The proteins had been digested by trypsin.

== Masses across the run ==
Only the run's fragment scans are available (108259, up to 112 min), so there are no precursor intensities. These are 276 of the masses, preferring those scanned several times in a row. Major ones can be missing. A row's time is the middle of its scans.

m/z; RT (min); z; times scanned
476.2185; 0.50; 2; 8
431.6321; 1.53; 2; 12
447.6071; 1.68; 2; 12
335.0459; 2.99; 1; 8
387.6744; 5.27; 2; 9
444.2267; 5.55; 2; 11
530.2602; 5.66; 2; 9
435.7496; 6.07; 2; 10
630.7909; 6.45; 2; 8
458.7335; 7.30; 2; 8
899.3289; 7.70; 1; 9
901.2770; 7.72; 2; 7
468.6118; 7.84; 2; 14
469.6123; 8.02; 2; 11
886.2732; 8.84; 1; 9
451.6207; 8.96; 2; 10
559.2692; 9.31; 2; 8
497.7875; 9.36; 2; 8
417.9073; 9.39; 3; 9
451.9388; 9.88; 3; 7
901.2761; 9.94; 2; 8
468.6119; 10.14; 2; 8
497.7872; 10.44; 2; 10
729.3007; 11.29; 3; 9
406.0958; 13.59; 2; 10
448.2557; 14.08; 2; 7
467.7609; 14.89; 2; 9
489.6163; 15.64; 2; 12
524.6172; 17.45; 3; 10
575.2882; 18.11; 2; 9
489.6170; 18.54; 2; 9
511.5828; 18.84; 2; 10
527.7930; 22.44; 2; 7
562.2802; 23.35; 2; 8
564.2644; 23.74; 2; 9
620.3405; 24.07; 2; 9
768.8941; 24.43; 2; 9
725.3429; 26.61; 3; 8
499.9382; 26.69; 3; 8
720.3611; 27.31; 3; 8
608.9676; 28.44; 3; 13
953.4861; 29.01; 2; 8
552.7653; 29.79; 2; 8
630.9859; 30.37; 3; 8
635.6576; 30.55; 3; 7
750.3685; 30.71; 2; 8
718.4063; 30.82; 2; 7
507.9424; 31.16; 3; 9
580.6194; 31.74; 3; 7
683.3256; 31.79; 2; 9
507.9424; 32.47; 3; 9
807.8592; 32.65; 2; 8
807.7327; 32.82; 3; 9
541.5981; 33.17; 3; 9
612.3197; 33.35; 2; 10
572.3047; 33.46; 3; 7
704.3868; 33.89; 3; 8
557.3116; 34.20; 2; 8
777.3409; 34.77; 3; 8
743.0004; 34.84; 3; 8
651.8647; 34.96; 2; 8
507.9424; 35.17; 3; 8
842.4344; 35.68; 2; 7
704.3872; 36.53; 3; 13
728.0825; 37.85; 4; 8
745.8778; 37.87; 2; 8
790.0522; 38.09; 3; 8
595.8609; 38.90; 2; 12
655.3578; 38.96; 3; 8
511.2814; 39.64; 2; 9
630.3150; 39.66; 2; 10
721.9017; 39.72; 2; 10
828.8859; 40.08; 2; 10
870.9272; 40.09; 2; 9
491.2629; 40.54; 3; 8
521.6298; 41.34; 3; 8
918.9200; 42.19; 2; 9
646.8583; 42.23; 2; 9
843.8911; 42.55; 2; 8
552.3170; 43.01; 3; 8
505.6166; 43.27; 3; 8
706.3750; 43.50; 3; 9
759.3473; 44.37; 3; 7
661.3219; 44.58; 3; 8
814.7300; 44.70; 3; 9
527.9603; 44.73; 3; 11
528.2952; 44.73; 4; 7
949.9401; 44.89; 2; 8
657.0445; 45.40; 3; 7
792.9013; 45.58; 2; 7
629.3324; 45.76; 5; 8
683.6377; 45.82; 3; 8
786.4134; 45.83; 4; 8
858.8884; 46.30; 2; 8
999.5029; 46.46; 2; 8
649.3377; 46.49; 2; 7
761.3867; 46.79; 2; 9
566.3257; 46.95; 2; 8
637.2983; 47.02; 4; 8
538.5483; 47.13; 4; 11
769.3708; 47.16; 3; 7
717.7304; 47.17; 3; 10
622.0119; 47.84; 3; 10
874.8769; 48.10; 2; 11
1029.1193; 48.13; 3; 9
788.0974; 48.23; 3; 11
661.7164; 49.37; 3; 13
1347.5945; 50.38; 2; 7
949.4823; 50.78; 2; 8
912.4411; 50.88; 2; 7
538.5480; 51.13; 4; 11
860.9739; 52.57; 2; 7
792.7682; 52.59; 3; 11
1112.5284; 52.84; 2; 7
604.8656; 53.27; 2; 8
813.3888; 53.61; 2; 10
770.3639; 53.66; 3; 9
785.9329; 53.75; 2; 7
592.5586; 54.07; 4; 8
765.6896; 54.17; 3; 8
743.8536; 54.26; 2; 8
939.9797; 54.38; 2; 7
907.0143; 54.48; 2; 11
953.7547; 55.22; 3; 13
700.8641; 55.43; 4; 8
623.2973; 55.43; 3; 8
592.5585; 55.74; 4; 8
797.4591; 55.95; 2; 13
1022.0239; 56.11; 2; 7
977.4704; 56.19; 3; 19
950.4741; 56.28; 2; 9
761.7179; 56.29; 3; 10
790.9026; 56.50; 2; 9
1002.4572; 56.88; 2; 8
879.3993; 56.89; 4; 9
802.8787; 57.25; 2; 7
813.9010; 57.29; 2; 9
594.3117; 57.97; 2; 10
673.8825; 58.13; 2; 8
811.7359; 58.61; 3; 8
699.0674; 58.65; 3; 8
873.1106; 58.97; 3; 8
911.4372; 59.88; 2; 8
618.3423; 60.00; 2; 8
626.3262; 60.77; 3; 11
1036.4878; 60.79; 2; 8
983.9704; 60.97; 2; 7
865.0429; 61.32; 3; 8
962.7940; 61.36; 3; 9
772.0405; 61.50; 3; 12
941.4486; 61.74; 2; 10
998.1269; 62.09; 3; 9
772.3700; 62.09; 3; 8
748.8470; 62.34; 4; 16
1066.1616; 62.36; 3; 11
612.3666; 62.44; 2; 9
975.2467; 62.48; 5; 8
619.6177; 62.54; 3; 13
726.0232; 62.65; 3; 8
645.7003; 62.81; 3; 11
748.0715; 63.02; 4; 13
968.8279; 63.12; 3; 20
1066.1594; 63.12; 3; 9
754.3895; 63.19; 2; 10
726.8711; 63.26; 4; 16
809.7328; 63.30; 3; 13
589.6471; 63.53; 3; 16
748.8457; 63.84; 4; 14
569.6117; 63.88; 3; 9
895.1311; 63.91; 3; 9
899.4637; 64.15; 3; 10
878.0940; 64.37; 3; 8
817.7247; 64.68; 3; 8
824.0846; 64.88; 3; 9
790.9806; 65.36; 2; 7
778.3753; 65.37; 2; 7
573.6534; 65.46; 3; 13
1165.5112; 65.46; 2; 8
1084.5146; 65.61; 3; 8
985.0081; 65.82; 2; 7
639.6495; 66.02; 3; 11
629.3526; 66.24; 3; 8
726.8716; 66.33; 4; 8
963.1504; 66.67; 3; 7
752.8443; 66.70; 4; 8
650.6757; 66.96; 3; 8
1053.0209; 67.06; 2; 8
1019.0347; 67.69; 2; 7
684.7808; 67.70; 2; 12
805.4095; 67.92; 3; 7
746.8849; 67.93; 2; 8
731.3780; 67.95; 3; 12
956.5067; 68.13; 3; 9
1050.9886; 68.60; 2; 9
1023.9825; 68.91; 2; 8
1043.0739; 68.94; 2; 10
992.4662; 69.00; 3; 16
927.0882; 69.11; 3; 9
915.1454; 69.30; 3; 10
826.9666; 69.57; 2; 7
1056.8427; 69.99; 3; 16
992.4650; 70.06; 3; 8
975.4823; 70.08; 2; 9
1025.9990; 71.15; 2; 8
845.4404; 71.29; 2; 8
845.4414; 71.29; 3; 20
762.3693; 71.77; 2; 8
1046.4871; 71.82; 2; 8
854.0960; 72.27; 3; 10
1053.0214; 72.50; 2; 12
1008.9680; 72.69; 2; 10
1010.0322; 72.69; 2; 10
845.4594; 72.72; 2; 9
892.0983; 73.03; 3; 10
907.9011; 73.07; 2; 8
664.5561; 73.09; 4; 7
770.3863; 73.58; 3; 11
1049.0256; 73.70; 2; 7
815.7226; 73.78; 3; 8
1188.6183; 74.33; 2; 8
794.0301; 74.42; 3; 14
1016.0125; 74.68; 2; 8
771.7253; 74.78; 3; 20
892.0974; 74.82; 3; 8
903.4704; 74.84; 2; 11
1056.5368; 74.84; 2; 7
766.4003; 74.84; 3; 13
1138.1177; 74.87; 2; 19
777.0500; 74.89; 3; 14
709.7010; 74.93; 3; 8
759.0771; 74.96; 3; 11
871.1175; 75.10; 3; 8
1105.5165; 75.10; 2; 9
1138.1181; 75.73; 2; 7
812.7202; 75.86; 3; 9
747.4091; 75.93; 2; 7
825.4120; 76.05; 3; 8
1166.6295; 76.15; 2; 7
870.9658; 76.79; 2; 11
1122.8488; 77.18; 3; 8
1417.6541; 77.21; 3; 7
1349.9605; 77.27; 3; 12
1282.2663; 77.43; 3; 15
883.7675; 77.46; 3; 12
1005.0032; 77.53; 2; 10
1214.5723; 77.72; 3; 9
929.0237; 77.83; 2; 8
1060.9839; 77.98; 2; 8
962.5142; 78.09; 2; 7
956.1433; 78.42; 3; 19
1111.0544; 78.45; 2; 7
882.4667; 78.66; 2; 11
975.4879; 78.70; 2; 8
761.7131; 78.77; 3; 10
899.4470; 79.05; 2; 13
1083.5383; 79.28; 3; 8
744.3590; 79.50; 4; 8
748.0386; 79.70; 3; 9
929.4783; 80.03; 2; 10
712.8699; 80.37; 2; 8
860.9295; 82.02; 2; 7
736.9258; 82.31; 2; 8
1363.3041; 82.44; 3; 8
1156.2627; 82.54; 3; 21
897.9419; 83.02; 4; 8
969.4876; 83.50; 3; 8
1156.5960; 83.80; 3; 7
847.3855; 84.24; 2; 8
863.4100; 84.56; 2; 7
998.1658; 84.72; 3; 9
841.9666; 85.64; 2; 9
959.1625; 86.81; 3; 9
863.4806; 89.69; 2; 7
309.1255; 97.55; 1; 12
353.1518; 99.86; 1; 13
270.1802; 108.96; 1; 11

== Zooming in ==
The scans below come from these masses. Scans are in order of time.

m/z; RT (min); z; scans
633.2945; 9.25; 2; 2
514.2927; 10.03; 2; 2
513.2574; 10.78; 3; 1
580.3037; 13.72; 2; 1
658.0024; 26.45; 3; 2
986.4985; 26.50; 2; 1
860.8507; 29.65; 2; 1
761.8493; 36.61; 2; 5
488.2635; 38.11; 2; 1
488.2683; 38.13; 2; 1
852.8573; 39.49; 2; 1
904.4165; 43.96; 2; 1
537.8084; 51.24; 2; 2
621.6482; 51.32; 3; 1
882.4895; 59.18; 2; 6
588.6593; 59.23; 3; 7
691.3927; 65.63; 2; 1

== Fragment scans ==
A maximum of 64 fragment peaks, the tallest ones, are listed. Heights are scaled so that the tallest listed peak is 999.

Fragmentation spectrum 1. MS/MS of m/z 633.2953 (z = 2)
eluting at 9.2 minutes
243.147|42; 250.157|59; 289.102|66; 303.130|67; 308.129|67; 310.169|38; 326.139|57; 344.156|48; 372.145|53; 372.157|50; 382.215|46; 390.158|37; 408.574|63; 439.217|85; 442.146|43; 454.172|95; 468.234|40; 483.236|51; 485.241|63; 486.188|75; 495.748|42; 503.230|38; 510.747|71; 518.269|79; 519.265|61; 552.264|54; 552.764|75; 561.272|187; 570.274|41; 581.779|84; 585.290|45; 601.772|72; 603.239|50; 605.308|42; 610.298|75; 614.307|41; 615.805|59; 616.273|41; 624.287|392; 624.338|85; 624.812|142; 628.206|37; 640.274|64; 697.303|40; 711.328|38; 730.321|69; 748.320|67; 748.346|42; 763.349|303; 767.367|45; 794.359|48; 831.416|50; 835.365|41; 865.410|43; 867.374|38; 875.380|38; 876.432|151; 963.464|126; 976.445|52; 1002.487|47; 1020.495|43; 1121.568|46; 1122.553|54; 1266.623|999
Fragment annotation:
624.29  p-18^2
763.35  y6
561.27  y10^2
876.43  y7
963.46  y8
518.27  y4
552.76  y10-17^2
510.75  y9^2
730.32  b8-18
303.13  b4
748.32  b8
552.26  y10-18^2
372.15  b5-18
1002.49  y9-18
1020.50  y9
310.17  y2
867.37  b9-18
390.16  b5
Likeliest peptide: SGTGSLNMHAYK
ID confidence: secure

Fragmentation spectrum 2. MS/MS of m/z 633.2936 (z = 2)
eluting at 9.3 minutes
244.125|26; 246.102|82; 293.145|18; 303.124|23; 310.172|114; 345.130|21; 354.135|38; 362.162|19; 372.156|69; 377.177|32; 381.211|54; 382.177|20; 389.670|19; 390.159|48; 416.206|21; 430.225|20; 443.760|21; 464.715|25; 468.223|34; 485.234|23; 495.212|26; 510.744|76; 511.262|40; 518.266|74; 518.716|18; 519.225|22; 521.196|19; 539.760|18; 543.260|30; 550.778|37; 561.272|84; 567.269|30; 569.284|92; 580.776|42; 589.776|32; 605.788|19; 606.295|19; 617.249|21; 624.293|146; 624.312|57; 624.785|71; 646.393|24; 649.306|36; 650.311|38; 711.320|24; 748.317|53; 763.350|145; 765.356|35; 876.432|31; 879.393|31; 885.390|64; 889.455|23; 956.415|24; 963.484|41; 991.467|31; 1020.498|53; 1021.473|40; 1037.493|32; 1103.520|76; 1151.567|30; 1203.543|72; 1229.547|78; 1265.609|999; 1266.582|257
The same precursor as scan 1 and at about the same time. The peaks in common include scan 1's y2, y4, y6, y7, y8, y9, y9^2 and y10^2.
Fragment annotation:
624.29  p-18^2
763.35  y6
310.17  y2
561.27  y10^2
246.10  b3
1103.52  y10-18
510.74  y9^2
518.27  y4
624.79  p-17^2
372.16  b5-18
885.39  b9
381.21  y3
1020.50  y9
748.32  b8
390.16  b5
580.78  y11-18^2
963.48  y8
649.31  y5
589.78  y11^2
876.43  y7
956.42  b10
303.12  b4
485.23  b6-18
382.18  y6^2
362.16  a5
293.15  y2-17
Likeliest peptide: SGTGSLNMHAYK
ID confidence: secure

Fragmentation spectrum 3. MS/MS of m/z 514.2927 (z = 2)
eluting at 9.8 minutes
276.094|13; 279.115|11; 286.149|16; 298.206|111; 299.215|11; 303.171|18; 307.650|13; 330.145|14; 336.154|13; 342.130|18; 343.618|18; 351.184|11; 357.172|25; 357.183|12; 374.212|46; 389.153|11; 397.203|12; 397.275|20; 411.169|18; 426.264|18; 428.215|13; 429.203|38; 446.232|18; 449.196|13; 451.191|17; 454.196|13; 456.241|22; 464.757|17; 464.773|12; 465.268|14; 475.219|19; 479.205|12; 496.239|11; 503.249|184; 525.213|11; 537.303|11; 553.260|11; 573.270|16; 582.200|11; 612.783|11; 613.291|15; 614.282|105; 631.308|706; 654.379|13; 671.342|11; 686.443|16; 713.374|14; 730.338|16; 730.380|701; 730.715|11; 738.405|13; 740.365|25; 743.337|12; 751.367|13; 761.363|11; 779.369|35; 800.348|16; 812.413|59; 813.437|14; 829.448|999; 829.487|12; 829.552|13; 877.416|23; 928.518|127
Fragment annotation:
829.45  y7
631.31  y5
730.38  y6
928.52  y8
298.21  b3
614.28  y5-17
812.41  y7-17
456.24  y8-17^2
397.28  b4
464.76  y8^2
613.29  y5-18
307.65  y5-17^2
428.22  y4-17
357.18  y6-17^2
Likeliest peptide: VVVVWNSPK
ID confidence: favoured

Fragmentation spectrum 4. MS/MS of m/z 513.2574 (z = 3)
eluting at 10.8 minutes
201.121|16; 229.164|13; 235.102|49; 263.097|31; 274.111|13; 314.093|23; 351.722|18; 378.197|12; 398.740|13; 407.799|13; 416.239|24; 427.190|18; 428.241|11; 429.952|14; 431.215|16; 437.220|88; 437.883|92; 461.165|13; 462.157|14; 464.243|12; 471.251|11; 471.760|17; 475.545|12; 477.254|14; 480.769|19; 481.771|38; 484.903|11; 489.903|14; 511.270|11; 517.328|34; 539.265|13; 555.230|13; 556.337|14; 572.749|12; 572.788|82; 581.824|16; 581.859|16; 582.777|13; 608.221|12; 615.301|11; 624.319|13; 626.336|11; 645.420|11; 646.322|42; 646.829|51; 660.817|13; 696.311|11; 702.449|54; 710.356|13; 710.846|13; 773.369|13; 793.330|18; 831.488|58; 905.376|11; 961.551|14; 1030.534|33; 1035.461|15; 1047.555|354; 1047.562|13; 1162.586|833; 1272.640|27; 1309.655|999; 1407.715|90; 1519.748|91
Fragment annotation:
1309.66  y11
1162.59  y10
437.22  y11^3
572.79  y10-18^2
831.49  y7
702.45  y6
646.83  y11-18^2+i
646.32  y11-18^2
517.33  y4
1030.53  y9-17
480.77  y8^2
351.72  y6^2
471.76  y8-18^2
201.12  a2
1047.56  y9
645.42  y5
Likeliest peptide: EVFDSEEGKELKK
ID confidence: secure

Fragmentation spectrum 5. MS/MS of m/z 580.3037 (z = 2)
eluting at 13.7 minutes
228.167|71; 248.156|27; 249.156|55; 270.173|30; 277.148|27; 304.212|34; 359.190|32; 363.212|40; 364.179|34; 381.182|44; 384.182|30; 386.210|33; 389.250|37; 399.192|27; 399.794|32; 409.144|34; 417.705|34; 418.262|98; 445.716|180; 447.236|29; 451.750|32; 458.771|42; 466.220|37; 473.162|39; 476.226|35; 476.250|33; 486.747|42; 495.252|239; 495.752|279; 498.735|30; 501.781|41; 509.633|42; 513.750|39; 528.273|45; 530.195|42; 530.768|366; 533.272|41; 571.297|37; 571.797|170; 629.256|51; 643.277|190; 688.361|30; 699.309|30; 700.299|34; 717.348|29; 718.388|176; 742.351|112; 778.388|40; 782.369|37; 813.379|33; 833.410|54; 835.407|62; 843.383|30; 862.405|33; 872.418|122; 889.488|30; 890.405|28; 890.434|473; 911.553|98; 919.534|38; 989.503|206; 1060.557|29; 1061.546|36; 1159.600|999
Fragment annotation:
1159.60  p
890.43  y8
530.77  y10^2
495.75  y9^2+i
495.25  y9^2
989.50  y9
445.72  y8^2
718.39  y6
571.80  p-17^2
872.42  y8-18
742.35  b7
418.26  y4
833.41  y7
486.75  y9-17^2
571.30  p-18^2
1060.56  y10
248.16  y2
Likeliest peptide: VAVGDHYGLTK
ID confidence: secure

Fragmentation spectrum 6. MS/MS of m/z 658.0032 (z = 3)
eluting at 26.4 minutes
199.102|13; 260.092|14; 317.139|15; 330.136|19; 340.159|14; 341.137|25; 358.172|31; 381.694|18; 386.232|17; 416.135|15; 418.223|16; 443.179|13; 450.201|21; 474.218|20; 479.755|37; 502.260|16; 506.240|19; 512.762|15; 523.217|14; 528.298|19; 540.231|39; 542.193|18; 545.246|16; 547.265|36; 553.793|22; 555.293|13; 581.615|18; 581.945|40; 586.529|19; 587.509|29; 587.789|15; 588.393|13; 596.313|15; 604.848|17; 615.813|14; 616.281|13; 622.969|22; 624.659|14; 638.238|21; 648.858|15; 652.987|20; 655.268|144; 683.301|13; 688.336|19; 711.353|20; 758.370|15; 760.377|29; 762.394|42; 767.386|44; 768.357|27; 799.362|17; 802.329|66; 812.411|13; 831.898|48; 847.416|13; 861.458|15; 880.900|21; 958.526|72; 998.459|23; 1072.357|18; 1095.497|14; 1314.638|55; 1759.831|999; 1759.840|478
Fragment annotation:
1759.84  y16
655.27  internal-PENQAD
958.53  y9
831.90  y15^2
767.39  y14^2
762.39  y7
479.76  y9^2
547.27  y5
474.22  internal-SKEE
381.69  y7^2
418.22  y4
758.37  y14-18^2
861.46  y8
Likeliest peptide: IVPENQADFPVSKEEAAK
ID confidence: probable

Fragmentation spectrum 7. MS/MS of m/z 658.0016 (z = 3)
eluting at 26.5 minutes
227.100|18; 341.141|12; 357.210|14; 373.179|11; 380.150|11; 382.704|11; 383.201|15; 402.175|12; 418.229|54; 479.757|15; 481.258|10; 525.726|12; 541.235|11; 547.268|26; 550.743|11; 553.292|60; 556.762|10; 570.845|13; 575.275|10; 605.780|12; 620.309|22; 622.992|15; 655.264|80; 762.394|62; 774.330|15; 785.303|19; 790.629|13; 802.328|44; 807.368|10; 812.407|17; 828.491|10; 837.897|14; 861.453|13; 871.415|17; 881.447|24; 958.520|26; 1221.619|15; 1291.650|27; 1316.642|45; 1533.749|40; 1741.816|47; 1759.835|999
Same precursor as scan 6 and at about the same time. Shared peaks include that scan's y4, y5, y7, y8, y9, y9^2 and y16.
Fragment annotation:
1759.84  y16
655.26  internal-PENQAD
762.39  y7
553.29  b5
418.23  y4
1741.82  y16-18
1533.75  y14
1291.65  y12
958.52  y9
547.27  y5
620.31  y17^3
227.10  internal-PE
871.42  y16-18^2
479.76  y9^2
861.45  y8
341.14  internal-PEN
Likeliest peptide: IVPENQADFPVSKEEAAK
ID confidence: secure

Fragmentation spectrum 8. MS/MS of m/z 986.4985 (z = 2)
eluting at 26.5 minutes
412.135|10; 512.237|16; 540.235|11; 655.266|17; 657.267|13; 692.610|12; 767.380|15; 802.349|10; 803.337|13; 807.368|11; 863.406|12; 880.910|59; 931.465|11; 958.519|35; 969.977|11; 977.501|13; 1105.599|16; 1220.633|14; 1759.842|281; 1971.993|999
Same neutral mass as scan 6, at another charge and at about the same time. Shared peaks include that scan's y9, y14^2 and y16.
Fragment annotation:
1971.99  p
1759.84  y16
958.52  y9
655.27  internal-PENQAD
1105.60  y10
767.38  y14^2
1220.63  y11
977.50  p-18^2
Likeliest peptide: IVPENQADFPVSKEEAAK
ID confidence: probable

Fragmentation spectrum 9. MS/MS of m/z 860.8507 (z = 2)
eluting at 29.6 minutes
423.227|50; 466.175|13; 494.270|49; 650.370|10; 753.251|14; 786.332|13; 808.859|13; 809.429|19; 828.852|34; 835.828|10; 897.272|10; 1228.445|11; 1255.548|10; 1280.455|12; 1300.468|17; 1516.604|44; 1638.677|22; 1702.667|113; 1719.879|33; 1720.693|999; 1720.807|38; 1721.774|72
Fragment annotation:
1720.69  p
423.23  y3
494.27  y4
1516.60  y14
828.85  p-64^2
753.25  b7
466.18  b4
1280.46  b13-18
650.37  y6
1255.55  y12
Likeliest peptide: FGNM(ox)GDDC(cam)GTGVAFTR
ID confidence: probable

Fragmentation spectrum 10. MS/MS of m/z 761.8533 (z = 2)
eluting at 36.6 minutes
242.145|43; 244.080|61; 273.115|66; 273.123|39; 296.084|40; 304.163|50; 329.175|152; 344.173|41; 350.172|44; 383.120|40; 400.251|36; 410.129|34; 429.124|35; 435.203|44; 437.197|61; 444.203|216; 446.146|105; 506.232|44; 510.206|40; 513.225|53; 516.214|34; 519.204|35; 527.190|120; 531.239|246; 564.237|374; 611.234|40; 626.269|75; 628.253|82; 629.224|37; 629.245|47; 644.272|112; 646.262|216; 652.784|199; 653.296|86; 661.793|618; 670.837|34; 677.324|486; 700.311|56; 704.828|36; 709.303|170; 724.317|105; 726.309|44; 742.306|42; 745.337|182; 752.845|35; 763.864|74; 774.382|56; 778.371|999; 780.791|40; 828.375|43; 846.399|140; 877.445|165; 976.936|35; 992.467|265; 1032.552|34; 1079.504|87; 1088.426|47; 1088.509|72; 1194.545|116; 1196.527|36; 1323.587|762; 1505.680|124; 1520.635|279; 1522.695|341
Fragment annotation:
778.37  y6
661.79  y11^2
677.32  y5
564.24  y4
1522.70  p
992.47  y8
531.24  b5
444.20  b4
646.26  b6
652.78  y11-18^2
745.34  b7
877.45  y7
846.40  b8
1194.55  y10
1079.50  y9
653.30  y11-17^2
628.25  b6-18
1088.51  b10
513.23  b5-18
304.16  y2
629.25  b6-17
435.20  y3
828.38  b8-18
752.85  p-18^2
Likeliest peptide: SLQDSDVTIEMER
ID confidence: secure

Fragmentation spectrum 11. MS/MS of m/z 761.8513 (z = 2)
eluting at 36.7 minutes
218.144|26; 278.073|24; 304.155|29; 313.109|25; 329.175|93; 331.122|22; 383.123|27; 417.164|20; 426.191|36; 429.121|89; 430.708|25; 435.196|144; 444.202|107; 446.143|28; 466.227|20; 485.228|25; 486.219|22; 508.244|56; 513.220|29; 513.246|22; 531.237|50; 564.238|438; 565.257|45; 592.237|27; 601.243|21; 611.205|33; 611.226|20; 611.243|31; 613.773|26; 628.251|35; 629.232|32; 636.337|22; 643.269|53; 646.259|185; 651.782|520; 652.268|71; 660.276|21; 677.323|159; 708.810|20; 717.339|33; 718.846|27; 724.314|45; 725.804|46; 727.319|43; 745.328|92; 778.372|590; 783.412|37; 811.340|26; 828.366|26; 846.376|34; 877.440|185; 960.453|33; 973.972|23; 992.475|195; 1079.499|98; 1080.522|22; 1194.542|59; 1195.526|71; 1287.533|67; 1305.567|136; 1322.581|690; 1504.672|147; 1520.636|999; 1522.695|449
Same precursor as scan 10 and at about the same time. The peaks in common include that scan's y3, y4, y5, y6, y7, y8, y9 and y10.
Fragment annotation:
1322.58  y11
778.37  y6
1522.70  p
564.24  y4
992.48  y8
646.26  b6
877.44  y7
677.32  y5
435.20  y3
1305.57  y11-17
444.20  b4
1079.50  y9
329.18  b3
745.33  b7
1194.54  y10
531.24  b5
727.32  b7-18
426.19  b4-18
628.25  b6-18
846.38  b8
717.34  a7
629.23  b6-17
304.16  y2
513.22  b5-18
828.37  b8-18
313.11  internal-QDS-18
430.71  y7-17^2
331.12  internal-QDS
Likeliest peptide: SLQDSDVTIEMER
ID confidence: secure

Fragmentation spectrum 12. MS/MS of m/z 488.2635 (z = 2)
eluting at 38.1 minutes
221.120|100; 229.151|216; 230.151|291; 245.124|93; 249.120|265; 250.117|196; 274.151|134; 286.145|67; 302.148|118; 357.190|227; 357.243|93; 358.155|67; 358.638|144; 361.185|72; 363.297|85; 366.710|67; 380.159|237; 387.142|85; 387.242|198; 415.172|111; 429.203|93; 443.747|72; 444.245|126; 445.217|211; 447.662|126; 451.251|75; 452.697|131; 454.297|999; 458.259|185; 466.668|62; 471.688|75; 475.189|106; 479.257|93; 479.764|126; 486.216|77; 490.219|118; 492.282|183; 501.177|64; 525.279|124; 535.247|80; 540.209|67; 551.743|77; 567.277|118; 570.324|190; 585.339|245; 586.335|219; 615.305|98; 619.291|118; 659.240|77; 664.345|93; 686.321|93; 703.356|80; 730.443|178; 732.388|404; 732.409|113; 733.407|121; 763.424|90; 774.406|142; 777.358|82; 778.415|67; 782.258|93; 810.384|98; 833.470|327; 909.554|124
Fragment annotation:
454.30  y4
833.47  y7
585.34  y5
380.16  internal-TFM
229.15  y2
444.25  y8-17^2
479.76  p-17^2
619.29  b6
732.41  y6
357.24  y3
479.26  p-18^2
443.75  y8-18^2
366.71  y6^2
Likeliest peptide: AATFMPKPI
ID confidence: secure

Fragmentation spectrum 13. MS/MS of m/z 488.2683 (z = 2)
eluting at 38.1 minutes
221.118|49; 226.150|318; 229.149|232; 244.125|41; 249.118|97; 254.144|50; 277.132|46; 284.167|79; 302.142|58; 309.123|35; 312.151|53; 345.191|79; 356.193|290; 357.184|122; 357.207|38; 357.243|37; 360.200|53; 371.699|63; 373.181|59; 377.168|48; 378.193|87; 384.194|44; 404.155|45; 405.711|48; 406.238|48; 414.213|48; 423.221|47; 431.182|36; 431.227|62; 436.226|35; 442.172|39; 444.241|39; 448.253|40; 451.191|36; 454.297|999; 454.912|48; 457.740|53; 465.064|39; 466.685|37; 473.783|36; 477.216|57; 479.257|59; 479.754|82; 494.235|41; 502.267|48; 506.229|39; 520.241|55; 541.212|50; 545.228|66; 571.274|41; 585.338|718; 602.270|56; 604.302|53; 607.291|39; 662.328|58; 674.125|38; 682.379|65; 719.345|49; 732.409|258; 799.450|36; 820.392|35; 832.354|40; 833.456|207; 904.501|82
Same precursor as scan 12 and at about the same time. Recurring here: that scan's y2, y3, y4, y5, y6 and y7.
Fragment annotation:
454.30  y4
585.34  y5
732.41  y6
229.15  y2
833.46  y7
479.75  p-17^2
904.50  y8
373.18  b4-18
479.26  p-18^2
477.22  internal-TFMP
414.21  b8-17^2
244.13  b3
444.24  y8-17^2
357.24  y3
Likeliest peptide: AATFMPKPI
ID confidence: secure

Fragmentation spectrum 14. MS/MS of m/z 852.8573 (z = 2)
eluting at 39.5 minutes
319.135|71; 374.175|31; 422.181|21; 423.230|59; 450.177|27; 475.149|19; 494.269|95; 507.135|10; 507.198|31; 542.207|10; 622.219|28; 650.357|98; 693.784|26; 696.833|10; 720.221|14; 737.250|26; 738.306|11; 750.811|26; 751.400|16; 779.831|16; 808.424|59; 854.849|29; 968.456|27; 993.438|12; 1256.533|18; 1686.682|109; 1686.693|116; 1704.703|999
Relative to scan 9, this peptide measures about 15.99 Da lighter. Recurring here: scan 9's y3, y4 and y6. Shifted by that mass: scan 9's b4 to 450.18, b7 to 737.25.
Fragment annotation:
1704.70  p
650.36  y6
494.27  y4
319.14  b3
423.23  y3
808.42  y8
507.20  b5
622.22  b6
968.46  y9
450.18  b4
693.78  y13^2
750.81  y14^2
737.25  b7
422.18  a4
751.40  y7
720.22  b7-17
Likeliest peptide: FGNMGDDC(cam)GTGVAFTR
ID confidence: secure

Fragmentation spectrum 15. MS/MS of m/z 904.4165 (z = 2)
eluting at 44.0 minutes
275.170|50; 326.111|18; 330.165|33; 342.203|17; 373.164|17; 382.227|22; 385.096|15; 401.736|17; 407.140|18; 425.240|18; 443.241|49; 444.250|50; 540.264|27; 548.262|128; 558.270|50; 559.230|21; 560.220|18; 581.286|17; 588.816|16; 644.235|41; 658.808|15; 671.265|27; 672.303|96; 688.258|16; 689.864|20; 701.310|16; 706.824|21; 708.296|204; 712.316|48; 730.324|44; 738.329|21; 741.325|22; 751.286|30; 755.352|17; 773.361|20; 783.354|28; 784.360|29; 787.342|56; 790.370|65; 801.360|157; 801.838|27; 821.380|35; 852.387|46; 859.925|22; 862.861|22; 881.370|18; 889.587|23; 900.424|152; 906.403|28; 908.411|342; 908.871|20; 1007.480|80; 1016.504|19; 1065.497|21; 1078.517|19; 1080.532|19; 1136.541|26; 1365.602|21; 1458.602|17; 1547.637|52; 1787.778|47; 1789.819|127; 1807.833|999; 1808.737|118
Fragment annotation:
1807.83  p
908.41  y8
708.30  y6
801.36  b8
900.42  b9
548.26  y5
1007.48  y9
790.37  y15^2
275.17  y2
558.27  b5
443.24  b4
712.32  b7-18
730.32  b7
821.38  y7
330.17  internal-DIT
783.35  b8-18
540.26  b5-18
1365.60  y13
773.36  a8
1078.52  y10
425.24  b4-18
342.20  b3
Likeliest peptide: IDITDDGAVSIC(cam)GTDQK
ID confidence: secure

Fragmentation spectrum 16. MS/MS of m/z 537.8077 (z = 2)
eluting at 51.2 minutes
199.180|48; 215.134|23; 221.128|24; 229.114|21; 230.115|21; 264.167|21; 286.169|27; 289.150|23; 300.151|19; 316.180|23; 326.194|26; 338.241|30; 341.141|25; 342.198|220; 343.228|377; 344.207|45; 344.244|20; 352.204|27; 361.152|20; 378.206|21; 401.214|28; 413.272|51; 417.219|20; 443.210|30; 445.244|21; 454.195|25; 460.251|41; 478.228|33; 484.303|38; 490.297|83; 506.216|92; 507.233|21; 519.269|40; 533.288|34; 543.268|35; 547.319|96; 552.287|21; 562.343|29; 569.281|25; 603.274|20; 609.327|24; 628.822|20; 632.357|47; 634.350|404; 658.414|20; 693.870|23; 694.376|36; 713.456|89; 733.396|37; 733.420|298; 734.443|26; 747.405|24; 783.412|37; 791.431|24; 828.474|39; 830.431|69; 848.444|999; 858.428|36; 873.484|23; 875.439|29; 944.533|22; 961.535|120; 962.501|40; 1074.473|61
Fragment annotation:
848.44  y8
634.35  y6
343.23  y3
733.42  y7
342.20  b3
961.54  y9
547.32  y5
490.30  y4
830.43  y8-18
199.18  a2
401.21  internal-GFPV
Likeliest peptide: LIDVSGFPVK
ID confidence: secure

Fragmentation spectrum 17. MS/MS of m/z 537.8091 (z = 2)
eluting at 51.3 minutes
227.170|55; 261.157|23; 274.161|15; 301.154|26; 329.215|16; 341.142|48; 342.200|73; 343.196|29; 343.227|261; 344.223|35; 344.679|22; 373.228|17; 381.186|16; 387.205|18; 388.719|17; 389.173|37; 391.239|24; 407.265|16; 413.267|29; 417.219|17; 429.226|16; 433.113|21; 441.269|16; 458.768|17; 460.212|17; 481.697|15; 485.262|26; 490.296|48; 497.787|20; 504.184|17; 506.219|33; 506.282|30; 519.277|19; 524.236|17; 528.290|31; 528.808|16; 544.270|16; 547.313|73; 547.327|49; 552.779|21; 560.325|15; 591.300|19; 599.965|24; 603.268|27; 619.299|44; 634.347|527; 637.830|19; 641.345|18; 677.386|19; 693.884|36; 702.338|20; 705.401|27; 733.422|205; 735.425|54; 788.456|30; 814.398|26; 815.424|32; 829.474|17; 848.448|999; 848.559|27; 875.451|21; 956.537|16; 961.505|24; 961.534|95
Same precursor as scan 16 and at about the same time. The peaks in common include that scan's b3, y3, y4, y5, y6, y7, y8 and y9.
Fragment annotation:
848.45  y8
634.35  y6
343.23  y3
733.42  y7
961.53  y9
342.20  b3
227.17  b2
547.33  y5
490.30  y4
528.29  b5
441.27  b4
528.81  p-18^2
274.16  y5^2
Likeliest peptide: LIDVSGFPVK
ID confidence: secure

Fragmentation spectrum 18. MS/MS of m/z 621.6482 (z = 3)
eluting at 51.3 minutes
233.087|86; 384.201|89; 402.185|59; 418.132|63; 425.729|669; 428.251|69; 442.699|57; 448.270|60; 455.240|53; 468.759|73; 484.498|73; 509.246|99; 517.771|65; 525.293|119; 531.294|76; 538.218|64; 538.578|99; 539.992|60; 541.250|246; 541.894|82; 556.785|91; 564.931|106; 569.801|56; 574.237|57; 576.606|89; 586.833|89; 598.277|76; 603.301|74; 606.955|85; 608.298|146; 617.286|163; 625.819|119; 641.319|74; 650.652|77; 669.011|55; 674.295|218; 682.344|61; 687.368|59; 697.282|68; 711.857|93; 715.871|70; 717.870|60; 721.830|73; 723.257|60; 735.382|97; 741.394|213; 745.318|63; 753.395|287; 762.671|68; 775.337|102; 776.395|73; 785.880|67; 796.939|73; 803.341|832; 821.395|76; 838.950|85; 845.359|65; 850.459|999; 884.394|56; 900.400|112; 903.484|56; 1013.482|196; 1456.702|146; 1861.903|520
Fragment annotation:
850.46  y7
803.34  b6
425.73  y7^2
753.40  y6
541.25  y4
674.30  b5
1013.48  b8
617.29  b4
900.40  b7
603.30  b10-18^2
402.19  b6^2
Likeliest peptide: (pyro)-QRYWGEPIPIVHC(cam)PK
ID confidence: secure

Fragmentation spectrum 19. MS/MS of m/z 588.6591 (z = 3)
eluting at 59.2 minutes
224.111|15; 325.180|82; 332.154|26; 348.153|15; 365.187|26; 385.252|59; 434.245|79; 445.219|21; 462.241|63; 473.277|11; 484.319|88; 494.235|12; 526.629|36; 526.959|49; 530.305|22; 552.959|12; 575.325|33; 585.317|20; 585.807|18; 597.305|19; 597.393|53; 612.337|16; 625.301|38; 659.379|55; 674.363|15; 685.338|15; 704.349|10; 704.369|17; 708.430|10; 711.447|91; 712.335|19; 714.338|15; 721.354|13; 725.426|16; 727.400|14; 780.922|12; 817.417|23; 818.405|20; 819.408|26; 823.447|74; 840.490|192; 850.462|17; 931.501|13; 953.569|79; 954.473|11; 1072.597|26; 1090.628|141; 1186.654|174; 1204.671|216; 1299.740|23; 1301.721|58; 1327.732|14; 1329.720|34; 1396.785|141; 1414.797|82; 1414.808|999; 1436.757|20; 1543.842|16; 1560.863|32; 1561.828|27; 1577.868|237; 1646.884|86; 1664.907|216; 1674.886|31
Fragment annotation:
1414.81  y12
1577.87  y13
1204.67  y10
1664.91  y14
840.49  y7
1186.65  y10-18
1396.79  y12-18
1090.63  y9
711.45  y6
484.32  y4
1646.88  y14-18
953.57  y8
462.24  internal-PINH
385.25  y3
659.38  y11^2
526.96  y13^3+i
526.63  y13^3
575.33  internal-PINHI
1560.86  y13-17
332.15  b3-18
365.19  internal-INH
1299.74  y11-18
704.37  internal-PINHIE
348.15  internal-SYP
494.24  internal-NHIE
780.92  y13-17^2
Likeliest peptide: VSYPINHIENIVRPI
ID confidence: secure

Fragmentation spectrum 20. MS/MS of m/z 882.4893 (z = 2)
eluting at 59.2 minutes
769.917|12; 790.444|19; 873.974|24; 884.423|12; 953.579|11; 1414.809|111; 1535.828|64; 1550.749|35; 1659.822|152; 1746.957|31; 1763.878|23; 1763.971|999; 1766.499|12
Fragment annotation:
1763.97  p
1414.81  y12
1535.83  b13
873.97  p-17^2
953.58  y8
Likeliest peptide: VSYPINHIENIVRPI
ID confidence: uncertain

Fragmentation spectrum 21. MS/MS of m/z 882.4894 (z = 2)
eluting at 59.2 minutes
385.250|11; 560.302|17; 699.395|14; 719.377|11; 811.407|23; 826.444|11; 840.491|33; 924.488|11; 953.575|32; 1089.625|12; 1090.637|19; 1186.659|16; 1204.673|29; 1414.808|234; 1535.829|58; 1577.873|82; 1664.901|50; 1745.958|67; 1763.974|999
The same neutral mass as scan 19, in a different charge state and at about the same time. The peaks in common include that scan's y3, y7, y8, y9, y10, y12, y13 and y14.
Fragment annotation:
1763.97  p
1414.81  y12
1577.87  y13
1535.83  b13
1664.90  y14
840.49  y7
953.58  y8
1204.67  y10
811.41  b7
1090.64  y9
560.30  b5
1186.66  y10-18
699.40  y12-17^2
924.49  b8
385.25  y3
Likeliest peptide: VSYPINHIENIVRPI
ID confidence: secure

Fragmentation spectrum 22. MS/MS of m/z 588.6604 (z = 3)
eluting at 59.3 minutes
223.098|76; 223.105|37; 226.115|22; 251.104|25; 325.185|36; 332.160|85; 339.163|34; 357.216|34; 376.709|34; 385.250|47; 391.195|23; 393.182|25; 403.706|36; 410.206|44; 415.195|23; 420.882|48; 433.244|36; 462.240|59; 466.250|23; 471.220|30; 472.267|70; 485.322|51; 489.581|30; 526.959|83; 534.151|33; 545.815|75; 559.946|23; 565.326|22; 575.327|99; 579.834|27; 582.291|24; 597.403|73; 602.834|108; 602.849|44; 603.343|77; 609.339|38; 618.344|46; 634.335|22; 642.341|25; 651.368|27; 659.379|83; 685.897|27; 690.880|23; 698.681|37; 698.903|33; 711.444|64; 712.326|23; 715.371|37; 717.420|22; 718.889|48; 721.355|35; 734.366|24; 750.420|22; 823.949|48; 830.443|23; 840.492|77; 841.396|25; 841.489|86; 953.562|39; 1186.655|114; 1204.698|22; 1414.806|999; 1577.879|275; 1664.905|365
The same precursor as scan 19 and at about the same time. Recurring here: that scan's y3, y6, y7, y8, y11^2, y12, y13 and y14.
Fragment annotation:
1414.81  y12
1664.91  y14
1577.88  y13
1186.66  y10-18
575.33  internal-PINHI
332.16  b3-18
659.38  y11^2
840.49  y7
545.82  y9^2
597.40  y5
711.44  y6
462.24  internal-PINH
823.95  y14-18^2
385.25  y3
602.85  y10^2
953.56  y8
325.19  internal-PIN
698.90  y12-18^2
1204.70  y10
Likeliest peptide: VSYPINHIENIVRPI
ID confidence: secure

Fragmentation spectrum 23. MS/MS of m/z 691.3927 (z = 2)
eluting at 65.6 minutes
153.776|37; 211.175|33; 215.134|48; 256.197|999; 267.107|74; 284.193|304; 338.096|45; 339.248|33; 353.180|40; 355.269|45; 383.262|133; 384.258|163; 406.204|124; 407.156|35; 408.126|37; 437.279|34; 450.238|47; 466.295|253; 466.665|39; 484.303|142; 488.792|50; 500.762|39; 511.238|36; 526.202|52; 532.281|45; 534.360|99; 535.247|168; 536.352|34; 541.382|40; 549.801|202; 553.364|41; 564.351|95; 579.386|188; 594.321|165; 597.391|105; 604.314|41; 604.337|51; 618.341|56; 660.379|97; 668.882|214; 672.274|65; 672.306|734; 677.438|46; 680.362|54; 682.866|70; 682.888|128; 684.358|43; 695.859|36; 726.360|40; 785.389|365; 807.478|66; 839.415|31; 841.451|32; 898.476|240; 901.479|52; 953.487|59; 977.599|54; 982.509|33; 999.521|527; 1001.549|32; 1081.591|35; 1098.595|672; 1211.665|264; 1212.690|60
Fragment annotation:
256.20  a2
672.31  y5
1098.60  y9
999.52  y8
785.39  y6
284.19  b2
1211.67  y10
466.30  b4-18
898.48  y7
549.80  y9^2
579.39  b5-18
535.25  y4
484.30  b4
383.26  b3
682.89  p-17^2
406.20  y3
597.39  b5
267.11  internal-HE
618.34  b10^2
526.20  internal-HEMQ
488.79  b8^2
355.27  a3
982.51  y8-17
Likeliest peptide: (cam)-ILVTLLHEMQK
ID confidence: probable

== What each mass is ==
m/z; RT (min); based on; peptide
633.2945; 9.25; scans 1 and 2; SGTGSLNMHAYK
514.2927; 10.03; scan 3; VVVVWNSPK (uncertain)
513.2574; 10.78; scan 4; EVFDSEEGKELKK
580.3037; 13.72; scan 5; VAVGDHYGLTK
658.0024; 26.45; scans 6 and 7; IVPENQADFPVSKEEAAK
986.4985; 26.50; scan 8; IVPENQADFPVSKEEAAK
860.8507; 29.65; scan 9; FGNM(ox)GDDC(cam)GTGVAFTR
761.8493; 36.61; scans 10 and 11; SLQDSDVTIEMER
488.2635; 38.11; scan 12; AATFMPKPI
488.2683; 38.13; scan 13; AATFMPKPI
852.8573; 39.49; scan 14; FGNMGDDC(cam)GTGVAFTR
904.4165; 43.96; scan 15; IDITDDGAVSIC(cam)GTDQK
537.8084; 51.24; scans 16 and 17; LIDVSGFPVK
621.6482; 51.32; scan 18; (pyro)-QRYWGEPIPIVHC(cam)PK
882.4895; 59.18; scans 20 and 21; VSYPINHIENIVRPI
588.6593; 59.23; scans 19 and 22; VSYPINHIENIVRPI
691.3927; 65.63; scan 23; (cam)-ILVTLLHEMQK